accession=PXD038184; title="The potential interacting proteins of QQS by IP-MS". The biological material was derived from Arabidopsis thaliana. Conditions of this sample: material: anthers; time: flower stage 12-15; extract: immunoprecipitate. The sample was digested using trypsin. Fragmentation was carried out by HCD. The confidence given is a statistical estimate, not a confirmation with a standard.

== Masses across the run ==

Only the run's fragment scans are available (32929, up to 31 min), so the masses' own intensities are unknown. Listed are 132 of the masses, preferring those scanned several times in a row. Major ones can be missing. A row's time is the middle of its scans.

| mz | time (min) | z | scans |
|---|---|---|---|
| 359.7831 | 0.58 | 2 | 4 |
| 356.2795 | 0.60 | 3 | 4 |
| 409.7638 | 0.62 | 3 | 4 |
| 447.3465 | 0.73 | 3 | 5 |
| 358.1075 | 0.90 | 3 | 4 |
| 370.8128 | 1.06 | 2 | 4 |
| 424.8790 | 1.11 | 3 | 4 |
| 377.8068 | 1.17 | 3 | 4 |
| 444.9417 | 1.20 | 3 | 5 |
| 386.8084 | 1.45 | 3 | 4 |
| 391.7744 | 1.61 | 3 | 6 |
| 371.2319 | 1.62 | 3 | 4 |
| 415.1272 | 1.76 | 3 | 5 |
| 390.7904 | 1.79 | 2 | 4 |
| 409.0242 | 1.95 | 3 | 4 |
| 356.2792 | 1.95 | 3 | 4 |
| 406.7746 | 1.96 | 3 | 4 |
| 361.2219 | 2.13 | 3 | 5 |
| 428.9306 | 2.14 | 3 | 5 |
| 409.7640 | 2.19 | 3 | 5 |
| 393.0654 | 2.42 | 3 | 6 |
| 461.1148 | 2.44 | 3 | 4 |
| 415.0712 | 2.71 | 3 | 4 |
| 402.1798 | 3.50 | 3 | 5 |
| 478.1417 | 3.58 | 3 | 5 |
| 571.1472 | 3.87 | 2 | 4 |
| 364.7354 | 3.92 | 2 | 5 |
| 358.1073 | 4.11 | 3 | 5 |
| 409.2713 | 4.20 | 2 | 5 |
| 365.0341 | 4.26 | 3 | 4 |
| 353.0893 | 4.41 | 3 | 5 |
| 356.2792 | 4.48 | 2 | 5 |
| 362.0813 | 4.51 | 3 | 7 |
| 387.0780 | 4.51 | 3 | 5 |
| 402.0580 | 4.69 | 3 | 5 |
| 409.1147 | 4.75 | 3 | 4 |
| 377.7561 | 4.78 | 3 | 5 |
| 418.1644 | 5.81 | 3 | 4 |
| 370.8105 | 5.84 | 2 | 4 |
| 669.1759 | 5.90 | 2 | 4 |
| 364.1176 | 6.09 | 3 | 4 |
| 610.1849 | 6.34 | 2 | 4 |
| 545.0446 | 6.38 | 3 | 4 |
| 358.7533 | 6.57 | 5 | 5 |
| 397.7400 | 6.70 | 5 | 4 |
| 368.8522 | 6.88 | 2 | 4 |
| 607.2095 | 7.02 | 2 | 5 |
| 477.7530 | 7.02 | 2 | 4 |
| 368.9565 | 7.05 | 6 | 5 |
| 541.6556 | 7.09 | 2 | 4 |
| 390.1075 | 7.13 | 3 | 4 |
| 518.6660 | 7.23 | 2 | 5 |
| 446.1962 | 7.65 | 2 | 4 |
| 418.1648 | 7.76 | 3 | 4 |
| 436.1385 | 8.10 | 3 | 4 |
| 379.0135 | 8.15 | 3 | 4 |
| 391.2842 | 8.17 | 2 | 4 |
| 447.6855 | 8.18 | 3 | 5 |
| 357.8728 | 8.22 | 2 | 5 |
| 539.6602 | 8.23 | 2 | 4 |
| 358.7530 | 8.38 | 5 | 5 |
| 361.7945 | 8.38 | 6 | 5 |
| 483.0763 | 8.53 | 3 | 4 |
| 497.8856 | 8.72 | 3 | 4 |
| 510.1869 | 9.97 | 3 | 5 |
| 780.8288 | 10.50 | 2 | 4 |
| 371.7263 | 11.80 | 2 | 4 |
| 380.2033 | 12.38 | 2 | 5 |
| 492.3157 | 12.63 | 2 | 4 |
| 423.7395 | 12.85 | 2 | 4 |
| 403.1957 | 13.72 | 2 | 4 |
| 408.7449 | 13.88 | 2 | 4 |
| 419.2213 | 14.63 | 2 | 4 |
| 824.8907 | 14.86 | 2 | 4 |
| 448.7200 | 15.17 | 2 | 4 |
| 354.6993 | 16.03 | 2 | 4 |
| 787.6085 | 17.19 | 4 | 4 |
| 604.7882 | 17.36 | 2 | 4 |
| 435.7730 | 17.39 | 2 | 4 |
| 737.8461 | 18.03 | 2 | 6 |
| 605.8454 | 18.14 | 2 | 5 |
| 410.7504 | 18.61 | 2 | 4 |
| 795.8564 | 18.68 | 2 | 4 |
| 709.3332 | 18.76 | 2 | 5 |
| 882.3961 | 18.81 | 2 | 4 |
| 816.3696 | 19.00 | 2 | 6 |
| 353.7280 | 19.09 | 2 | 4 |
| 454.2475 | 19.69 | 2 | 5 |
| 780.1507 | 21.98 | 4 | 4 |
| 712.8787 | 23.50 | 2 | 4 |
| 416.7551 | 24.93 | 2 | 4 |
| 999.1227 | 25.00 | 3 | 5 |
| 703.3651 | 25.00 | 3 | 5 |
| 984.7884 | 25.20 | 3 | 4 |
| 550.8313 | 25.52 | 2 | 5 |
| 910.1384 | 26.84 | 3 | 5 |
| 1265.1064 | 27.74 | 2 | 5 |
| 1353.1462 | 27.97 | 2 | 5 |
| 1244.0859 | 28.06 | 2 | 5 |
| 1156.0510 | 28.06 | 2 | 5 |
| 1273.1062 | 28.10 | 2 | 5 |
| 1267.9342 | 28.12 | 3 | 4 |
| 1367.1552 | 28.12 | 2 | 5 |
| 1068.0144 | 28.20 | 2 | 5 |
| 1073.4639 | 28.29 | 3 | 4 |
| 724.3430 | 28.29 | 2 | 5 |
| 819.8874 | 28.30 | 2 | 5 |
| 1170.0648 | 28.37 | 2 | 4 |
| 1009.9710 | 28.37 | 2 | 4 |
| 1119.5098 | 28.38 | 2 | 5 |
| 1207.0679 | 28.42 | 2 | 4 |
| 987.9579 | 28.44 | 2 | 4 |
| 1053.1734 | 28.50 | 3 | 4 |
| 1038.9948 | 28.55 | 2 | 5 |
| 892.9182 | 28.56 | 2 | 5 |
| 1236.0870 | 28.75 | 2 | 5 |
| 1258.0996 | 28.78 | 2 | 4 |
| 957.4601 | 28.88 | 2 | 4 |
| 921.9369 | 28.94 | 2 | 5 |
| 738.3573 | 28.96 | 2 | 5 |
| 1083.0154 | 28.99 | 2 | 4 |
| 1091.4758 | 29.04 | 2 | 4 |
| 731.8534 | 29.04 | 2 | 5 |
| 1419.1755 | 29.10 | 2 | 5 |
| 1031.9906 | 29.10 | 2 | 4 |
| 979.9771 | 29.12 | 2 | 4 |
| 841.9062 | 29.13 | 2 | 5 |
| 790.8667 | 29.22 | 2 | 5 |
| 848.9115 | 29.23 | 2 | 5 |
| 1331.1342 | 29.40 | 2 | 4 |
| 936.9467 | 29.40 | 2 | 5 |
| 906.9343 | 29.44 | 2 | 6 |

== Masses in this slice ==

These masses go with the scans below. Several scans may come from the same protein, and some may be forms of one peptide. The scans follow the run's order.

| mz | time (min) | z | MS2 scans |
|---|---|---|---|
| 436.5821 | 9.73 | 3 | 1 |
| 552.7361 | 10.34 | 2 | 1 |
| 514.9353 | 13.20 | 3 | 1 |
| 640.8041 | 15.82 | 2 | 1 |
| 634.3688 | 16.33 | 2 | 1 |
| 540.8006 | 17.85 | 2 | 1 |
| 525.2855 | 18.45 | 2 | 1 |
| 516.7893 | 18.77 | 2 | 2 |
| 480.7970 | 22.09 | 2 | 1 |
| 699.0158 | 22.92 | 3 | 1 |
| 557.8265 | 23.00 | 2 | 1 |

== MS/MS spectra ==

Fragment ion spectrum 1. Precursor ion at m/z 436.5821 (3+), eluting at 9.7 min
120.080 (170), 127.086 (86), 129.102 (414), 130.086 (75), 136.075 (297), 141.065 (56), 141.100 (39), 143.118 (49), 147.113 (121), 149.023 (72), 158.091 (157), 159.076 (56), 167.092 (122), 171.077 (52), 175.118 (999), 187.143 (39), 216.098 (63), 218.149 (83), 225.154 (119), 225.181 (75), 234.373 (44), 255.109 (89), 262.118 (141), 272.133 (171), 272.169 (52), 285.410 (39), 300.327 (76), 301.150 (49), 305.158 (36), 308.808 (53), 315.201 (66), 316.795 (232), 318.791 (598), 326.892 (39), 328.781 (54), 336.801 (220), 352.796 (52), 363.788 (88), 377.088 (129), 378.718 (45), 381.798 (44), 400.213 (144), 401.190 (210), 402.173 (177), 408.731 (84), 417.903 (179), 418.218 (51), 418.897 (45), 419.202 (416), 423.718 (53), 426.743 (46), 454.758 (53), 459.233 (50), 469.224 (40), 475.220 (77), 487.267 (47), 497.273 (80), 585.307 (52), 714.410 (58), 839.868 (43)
Top hit: D(+57.02)KVPPPSSKPAK
Reliability: very weak, 30%
Close rivals: (+57.02)-DKVPPPSSKPAK (very weak, 5%)
Protein: Small ribosomal subunit protein eS25x (RPS25D, Q8GYL5) (or a close relative), if the peptide is right
Fragment assignments (first sequence): 129.10 y1-H2O+, 130.09 y1-NH3+, 147.11 y1+, 218.15 y2+, 301.15 b2+, 315.20 y3+, 400.21 b3+, 454.76 y9++, 497.27 b4+, 714.41 y7+

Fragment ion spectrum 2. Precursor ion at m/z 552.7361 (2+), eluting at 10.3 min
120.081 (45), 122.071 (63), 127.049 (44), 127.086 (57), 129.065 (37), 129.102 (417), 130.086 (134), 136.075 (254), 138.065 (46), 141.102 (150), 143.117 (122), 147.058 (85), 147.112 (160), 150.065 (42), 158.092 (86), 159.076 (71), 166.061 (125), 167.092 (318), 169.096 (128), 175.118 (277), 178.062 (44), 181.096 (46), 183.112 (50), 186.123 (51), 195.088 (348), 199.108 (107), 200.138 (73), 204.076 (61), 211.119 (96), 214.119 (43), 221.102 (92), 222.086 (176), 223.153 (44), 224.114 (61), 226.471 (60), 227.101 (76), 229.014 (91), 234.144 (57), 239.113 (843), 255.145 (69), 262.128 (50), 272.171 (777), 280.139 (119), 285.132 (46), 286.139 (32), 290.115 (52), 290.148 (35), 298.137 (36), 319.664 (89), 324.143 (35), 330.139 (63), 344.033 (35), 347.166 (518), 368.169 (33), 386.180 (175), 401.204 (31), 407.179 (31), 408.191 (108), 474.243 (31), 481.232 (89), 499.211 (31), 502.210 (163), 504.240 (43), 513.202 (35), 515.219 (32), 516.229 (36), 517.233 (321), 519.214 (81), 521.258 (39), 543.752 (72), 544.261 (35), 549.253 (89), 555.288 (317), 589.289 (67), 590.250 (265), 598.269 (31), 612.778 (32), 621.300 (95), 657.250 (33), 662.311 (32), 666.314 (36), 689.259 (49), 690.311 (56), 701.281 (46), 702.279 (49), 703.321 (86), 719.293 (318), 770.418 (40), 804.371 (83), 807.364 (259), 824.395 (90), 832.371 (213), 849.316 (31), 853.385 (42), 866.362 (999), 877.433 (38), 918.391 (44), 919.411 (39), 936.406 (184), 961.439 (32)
Top hit: THFEAGDD(+57.02)R
Reliability: moderate, 75%
Close rivals: none close
Protein: Photosystem I reaction center subunit V, chloroplastic (PSAG, Q9S7N7), if the peptide is right
Fragment assignments: 120.08 immonium F, 158.09 y1-NH3+, 175.12 y1+, 211.12 a2+, 221.10 b2-H2O+, 239.11 b2+, 330.14 y2-NH3+, 347.17 y2+, 368.17 b3-H2O+, 386.18 b3+, 502.21 y8++, 515.22 b4+, 519.21 y4+, 590.25 y5+, 701.28 y6-H2O+, 719.29 y6+, 866.36 y7+

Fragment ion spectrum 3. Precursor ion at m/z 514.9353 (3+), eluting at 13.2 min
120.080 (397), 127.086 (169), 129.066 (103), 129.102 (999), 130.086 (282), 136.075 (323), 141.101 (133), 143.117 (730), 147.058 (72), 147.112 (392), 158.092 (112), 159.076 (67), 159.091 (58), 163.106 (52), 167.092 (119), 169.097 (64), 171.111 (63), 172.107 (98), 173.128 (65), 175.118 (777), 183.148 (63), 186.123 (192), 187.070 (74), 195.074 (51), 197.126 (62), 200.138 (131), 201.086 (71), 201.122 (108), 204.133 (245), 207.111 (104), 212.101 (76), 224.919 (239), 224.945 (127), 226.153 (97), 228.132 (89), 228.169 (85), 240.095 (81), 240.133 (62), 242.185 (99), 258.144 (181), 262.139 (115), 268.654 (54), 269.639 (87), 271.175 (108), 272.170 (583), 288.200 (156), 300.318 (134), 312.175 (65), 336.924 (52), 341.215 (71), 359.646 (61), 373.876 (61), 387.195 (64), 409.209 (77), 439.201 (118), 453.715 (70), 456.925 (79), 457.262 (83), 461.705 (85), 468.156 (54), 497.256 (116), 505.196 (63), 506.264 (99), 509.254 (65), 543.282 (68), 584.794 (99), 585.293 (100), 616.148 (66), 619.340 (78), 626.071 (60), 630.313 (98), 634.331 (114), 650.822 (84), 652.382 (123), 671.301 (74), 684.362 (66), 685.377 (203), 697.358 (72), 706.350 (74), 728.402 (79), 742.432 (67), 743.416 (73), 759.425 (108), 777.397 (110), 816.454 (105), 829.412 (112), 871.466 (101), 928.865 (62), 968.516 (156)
Top hit: not identified

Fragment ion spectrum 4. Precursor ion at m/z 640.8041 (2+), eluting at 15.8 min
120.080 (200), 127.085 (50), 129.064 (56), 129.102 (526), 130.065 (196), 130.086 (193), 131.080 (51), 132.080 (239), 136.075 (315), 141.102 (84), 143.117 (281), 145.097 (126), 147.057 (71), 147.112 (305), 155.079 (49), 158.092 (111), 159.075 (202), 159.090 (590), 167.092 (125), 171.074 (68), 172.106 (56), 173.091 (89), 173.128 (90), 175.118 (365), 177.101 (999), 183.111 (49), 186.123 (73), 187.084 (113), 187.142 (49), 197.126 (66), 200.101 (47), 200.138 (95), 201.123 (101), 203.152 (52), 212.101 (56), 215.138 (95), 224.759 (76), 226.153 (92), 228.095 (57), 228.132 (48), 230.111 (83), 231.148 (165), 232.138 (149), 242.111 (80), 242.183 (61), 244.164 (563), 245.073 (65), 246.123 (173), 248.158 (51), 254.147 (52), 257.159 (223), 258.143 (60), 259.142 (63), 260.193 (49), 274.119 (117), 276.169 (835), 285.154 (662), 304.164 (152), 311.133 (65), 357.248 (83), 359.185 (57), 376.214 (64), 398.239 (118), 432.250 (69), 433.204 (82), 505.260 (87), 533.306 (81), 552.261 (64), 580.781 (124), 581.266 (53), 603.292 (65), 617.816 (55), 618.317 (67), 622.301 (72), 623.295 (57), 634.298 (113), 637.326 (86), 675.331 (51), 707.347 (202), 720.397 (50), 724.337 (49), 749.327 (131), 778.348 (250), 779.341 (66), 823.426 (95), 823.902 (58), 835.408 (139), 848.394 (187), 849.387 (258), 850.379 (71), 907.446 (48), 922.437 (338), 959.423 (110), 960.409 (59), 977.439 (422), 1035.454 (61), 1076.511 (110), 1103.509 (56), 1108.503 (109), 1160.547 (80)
Top hit: TAWSQC(+71.04)TSIGR
Reliability: strong, 90%
Close rivals: none close
Protein: Cathepsin B-like protease 2 (CATHB2, Q93VC9)
Fragment assignments: 145.10 a2+, 155.08 b2-H2O+, 158.09 y1-NH3+, 159.09 immonium W, 173.09 b2+, 175.12 y1+, 232.14 y2+, 432.25 y4+, 533.31 y5+, 581.27 y10-H2O++, 707.35 y6+, 835.41 y7+, 922.44 y8+, 1108.50 y9+

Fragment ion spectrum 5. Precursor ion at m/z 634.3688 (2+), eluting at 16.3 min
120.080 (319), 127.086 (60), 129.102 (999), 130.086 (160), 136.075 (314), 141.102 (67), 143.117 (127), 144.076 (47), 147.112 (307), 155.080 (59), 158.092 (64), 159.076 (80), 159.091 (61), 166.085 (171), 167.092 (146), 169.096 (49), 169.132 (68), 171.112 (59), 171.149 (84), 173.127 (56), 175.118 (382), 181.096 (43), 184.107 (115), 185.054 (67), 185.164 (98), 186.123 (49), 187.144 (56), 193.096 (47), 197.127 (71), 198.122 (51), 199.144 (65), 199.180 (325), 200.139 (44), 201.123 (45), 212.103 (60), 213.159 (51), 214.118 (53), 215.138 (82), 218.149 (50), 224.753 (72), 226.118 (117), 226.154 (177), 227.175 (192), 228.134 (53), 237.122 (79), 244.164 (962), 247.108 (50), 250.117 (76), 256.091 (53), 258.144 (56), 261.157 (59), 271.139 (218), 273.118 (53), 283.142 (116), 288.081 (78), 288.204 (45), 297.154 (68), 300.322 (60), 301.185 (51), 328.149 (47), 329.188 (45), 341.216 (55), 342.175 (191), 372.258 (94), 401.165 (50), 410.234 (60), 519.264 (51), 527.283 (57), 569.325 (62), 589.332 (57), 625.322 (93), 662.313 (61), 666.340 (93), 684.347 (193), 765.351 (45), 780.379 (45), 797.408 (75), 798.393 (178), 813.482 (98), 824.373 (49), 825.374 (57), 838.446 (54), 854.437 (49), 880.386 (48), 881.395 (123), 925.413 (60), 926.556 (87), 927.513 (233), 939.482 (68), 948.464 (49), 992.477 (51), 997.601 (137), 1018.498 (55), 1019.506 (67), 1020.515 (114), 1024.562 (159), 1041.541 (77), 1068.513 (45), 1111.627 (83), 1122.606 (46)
Top hit: (+57.02)-VNALENVVKPK
Reliability: strong, 85%
Close rivals: none close
Protein: V-type proton ATPase subunit D (VHA-D, Q9XGM1)
Fragment assignments: 129.10 a1+, 130.09 y1-NH3+, 147.11 y1+, 226.15 y2-H2O+, 244.16 y2+, 271.14 b2+, 342.18 b3+, 372.26 y3+, 780.38 b7-NH3+, 797.41 b7+, 813.48 y7+, 926.56 y8+, 997.60 y9+, 1024.56 b9+, 1111.63 y10+

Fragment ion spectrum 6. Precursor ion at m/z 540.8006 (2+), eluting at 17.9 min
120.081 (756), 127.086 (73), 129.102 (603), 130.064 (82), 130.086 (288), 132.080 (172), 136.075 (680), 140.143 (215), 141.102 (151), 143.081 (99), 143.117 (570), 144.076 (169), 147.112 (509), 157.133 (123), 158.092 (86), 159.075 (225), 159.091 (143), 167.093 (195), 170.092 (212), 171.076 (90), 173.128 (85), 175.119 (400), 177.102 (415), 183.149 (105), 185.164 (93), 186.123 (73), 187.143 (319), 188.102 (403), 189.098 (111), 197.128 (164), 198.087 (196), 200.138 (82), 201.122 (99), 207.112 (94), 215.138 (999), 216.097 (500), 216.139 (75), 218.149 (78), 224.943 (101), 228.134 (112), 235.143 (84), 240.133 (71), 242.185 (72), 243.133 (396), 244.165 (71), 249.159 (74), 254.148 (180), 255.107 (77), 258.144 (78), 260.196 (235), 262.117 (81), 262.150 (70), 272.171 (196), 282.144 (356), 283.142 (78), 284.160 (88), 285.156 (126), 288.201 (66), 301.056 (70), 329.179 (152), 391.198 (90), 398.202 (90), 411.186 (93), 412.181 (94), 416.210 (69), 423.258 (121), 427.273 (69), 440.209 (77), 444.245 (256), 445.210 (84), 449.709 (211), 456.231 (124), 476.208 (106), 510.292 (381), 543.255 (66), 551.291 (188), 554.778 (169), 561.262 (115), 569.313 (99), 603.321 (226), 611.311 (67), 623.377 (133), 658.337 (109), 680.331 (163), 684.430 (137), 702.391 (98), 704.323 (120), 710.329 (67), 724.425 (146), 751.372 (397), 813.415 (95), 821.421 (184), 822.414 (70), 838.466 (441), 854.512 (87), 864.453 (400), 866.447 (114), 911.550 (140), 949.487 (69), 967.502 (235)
Top hit: LENTISYIK
Reliability: very strong, 99%
Close rivals: none close
Protein: V-type proton ATPase subunit D (VHA-D, Q9XGM1)
Fragment assignments: 129.10 y1-H2O+, 130.09 y1-NH3+, 136.08 immonium Y, 147.11 y1+, 215.14 a2+, 216.14 a2+ isotope, 242.19 y2-H2O+, 243.13 b2+, 260.20 y2+, 329.18 a3+, 416.21 internal NTIS, 423.26 y3+, 440.21 b4-H2O+, 510.29 y4+, 623.38 y5+, 658.34 b6+, 724.43 y6+, 838.47 y7+, 949.49 y8-H2O+, 967.50 y8+

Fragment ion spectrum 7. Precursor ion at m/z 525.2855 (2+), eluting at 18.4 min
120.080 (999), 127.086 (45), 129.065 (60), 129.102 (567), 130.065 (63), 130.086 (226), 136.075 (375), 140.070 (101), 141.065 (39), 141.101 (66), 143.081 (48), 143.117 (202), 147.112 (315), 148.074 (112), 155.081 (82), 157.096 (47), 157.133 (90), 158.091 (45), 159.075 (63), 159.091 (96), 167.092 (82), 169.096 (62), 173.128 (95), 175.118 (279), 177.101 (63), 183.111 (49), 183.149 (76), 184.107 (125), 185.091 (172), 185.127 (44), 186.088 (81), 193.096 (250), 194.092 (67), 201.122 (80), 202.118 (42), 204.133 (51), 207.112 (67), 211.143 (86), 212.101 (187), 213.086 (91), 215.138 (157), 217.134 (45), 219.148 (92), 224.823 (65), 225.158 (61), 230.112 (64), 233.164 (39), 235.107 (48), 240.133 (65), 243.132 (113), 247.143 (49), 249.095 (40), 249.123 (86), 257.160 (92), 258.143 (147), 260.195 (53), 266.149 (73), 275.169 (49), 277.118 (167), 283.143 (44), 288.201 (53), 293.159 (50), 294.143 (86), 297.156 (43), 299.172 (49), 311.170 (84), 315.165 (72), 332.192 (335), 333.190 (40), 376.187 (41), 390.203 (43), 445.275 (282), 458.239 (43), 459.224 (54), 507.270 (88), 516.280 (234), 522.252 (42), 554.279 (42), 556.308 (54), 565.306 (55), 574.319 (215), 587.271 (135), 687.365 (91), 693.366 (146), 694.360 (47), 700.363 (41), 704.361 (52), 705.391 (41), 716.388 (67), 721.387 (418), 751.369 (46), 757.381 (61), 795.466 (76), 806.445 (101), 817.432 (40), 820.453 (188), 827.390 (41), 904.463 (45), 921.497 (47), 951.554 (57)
Top hit: QTVFEIGQK
Reliability: very strong, 99%
Close rivals: none close
Protein: Villin-2 (VLN2, O81644)
Fragment assignments: 120.08 immonium F, 129.10 y1-H2O+, 130.09 y1-NH3+, 147.11 y1+, 202.12 a2+, 212.10 b2-H2O+, 213.09 b2-NH3+, 230.11 b2+, 257.16 y2-H2O+, 258.14 y2-NH3+, 275.17 y2+, 299.17 internal IGQ, 311.17 b3-H2O+, 315.17 y3-NH3+, 332.19 y3+, 376.19 internal VFE, 390.20 internal FEI, 445.28 y4+, 458.24 b4-H2O+, 459.22 b4-NH3+, 516.28 prec-H2O++, 556.31 y5-H2O+, 574.32 y5+, 700.36 b6-H2O+, 704.36 y6-NH3+, 721.39 y6+, 757.38 b7-H2O+, 820.45 y7+, 904.46 y8-NH3+, 921.50 y8+

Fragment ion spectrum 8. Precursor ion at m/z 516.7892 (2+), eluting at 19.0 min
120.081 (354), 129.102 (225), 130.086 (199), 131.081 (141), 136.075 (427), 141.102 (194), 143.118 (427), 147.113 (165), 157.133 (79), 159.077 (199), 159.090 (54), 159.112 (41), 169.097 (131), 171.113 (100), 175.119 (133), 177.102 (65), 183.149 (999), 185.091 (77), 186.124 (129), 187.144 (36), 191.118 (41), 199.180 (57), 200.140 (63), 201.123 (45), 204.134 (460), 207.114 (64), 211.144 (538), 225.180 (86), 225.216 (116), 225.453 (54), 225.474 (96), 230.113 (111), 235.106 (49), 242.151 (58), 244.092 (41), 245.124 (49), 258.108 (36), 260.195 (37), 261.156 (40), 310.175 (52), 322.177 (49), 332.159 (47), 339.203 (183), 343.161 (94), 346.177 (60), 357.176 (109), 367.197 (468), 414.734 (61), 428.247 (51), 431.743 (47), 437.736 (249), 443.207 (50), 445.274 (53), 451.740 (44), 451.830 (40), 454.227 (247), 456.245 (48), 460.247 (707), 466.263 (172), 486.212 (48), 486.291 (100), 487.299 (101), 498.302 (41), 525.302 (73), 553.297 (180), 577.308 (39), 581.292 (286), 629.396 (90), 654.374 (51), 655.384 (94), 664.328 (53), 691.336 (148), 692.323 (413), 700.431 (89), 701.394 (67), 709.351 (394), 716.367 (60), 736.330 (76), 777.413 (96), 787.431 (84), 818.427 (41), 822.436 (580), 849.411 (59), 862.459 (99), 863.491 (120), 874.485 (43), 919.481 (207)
Top hit: no confident match

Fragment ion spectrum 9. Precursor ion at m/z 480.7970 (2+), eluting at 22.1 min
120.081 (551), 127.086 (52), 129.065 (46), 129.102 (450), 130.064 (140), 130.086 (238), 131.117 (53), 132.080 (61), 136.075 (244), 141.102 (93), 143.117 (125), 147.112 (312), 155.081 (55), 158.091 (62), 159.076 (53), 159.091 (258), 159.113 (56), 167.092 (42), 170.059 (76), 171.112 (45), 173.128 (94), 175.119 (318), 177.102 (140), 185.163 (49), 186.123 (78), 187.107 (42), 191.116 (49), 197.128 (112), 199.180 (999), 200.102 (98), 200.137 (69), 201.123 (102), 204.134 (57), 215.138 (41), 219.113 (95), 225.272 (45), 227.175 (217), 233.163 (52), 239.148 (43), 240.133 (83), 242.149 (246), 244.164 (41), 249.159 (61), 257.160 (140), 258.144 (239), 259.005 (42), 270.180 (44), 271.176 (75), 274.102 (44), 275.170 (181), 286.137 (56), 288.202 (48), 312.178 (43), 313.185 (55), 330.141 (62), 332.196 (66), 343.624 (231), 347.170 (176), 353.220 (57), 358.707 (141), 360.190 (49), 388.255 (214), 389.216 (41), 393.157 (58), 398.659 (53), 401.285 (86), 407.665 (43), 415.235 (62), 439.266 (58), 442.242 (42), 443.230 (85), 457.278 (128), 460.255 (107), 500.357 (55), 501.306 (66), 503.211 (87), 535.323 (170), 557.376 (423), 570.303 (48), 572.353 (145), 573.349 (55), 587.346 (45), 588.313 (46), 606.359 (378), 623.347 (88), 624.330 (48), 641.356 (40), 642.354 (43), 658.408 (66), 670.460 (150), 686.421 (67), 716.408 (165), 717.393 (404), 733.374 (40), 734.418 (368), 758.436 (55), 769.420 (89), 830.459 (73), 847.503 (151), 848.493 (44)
Top hit: LLQAFLQK
Reliability: very strong, 99%
Close rivals: none close
Protein: Exportin-2 (CAS, Q9ZPY7)
Fragment assignments: 120.08 immonium F, 129.10 y1-H2O+, 130.09 y1-NH3+, 147.11 y1+, 199.18 a2+, 227.18 b2+, 257.16 y2-H2O+, 258.14 y2-NH3+, 275.17 y2+, 313.19 internal LQA, 332.20 internal AFL, 347.17 internal QAF, 388.26 y3+, 389.22 internal FLQ, 460.26 internal LQAF, 535.32 y4+, 606.36 y5+, 686.42 b6+, 717.39 y6-NH3+, 734.42 y6+, 847.50 y7+

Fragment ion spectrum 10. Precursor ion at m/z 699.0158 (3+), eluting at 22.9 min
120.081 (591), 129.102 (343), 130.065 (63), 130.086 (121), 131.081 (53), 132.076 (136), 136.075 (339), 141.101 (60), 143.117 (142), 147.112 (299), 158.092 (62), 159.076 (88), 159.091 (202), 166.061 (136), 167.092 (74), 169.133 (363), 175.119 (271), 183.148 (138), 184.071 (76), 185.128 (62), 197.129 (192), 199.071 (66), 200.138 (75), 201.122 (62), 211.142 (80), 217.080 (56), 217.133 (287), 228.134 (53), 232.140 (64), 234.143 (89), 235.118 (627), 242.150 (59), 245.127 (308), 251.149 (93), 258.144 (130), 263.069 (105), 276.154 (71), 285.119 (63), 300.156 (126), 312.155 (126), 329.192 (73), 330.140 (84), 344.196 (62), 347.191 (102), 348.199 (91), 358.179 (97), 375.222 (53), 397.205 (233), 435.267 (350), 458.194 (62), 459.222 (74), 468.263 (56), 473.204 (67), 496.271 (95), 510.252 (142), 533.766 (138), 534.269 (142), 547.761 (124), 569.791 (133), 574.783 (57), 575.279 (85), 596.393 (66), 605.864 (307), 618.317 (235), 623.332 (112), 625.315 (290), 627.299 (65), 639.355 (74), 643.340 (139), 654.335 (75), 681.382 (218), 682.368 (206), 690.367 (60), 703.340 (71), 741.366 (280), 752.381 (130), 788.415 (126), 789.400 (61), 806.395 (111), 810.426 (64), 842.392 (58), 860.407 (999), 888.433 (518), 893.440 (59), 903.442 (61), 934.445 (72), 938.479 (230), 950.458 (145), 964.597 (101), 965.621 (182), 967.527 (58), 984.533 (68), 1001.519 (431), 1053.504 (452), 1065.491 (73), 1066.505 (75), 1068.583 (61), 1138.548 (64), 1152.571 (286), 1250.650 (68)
Top hit: ASSETIRDPHLFSFAFNR
Reliability: very strong, 99%
Close rivals: none close
Protein: Villin-2 (VLN2, O81644)
Fragment assignments: 120.08 immonium F, 131.08 a2+, 158.09 y1-NH3+, 159.08 b2+, 175.12 y1+, 348.20 internal PHL, 547.76 b10++, 569.79 y9++, 618.32 y10++, 654.34 y5+, 741.37 y6+, 810.43 y13++, 842.39 b8-H2O+, 860.41 b8+, 888.43 y7+, 1001.52 y8+
Further peaks fit a co-eluting peptide: FPVDSVELYAEK/2 at m/z 698.85, with 147.11 y1+, 245.13 b2+, 276.15 y2+, 344.20 b3+, 347.19 y3+, 459.22 b4+, 510.25 y4+, 752.38 y6+, 938.48 y8+, 1053.50 y9+, 1152.57 y10+

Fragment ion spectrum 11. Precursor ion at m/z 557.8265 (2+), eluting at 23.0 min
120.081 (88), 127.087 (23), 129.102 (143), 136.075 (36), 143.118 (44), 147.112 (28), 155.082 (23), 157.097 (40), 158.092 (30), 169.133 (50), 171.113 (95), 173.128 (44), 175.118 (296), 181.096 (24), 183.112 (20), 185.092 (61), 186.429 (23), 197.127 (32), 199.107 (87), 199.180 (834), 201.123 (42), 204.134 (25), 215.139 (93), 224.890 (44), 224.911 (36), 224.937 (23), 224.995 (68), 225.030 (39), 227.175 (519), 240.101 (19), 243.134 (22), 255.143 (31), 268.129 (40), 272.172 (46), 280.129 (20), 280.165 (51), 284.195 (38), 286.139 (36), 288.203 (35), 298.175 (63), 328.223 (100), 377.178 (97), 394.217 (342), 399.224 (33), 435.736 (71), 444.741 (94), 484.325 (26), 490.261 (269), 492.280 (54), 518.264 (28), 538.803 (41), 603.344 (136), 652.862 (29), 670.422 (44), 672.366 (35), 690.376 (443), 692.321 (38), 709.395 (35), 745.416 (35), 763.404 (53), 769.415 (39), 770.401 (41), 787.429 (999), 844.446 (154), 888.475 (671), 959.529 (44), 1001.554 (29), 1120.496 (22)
Top hit: LITPSILSDR
Reliability: very strong, 99%
Close rivals: none close
Protein: Small ribosomal subunit protein eS25x (RPS25D, Q8GYL5) (or a close relative)
Fragment assignments: 157.10 internal PS-CO, 158.09 y1-NH3+, 171.11 internal TP-CO, 173.13 internal SI-CO, 175.12 y1+, 181.10 internal TP-H2O, 183.11 internal SI-H2O, 185.09 internal PS, 197.13 internal IT-H2O, 199.11 internal TP, 199.18 a2+, 201.12 internal SI, 215.14 internal IT, 227.18 b2+, 268.13 internal TPS-H2O, 280.17 internal PSI-H2O, 286.14 internal TPS, 298.18 internal PSI, 328.22 b3+, 377.18 y3+, 394.22 y7++, 399.22 internal ITPS, 435.74 y8-H2O++, 444.74 y8++, 490.26 y4+, 492.28 y9-H2O++, 603.34 y5+, 672.37 y6-H2O+, 690.38 y6+, 769.42 y7-H2O+, 770.40 y7-NH3+, 787.43 y7+, 888.48 y8+, 1001.55 y9+

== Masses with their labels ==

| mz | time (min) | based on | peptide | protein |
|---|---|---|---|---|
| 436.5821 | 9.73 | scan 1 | D(+57.02)KVPPPSSKPAK (only a guess) | RPS25D (or a close relative), if the peptide is right |
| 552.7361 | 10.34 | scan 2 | THFEAGDD(+57.02)R (uncertain) | PSAG, if the peptide is right |
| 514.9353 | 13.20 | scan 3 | unlabelled | - |
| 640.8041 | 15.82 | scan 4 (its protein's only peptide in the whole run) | TAWSQC(+71.04)TSIGR | CATHB2 (rests on one peptide) |
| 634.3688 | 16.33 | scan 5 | (+57.02)-VNALENVVKPK | VHA-D |
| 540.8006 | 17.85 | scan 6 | LENTISYIK | VHA-D |
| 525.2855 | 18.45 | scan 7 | QTVFEIGQK | VLN2 |
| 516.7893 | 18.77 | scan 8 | unlabelled | - |
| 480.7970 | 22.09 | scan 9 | LLQAFLQK | CAS |
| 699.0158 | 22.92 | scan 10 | ASSETIRDPHLFSFAFNR | VLN2 |
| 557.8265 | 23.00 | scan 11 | LITPSILSDR | RPS25D (or a close relative) |

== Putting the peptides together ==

- Scans 5 and 6: 2 peptides of V-type proton ATPase subunit D (VHA-D, Q9XGM1). These scans cover residues 171-190 of its 261 residues.
- Scans 7 and 10: 2 peptides of Villin-2 (VLN2, O81644). These scans cover residues 613-630 and 674-682 of its 976 residues.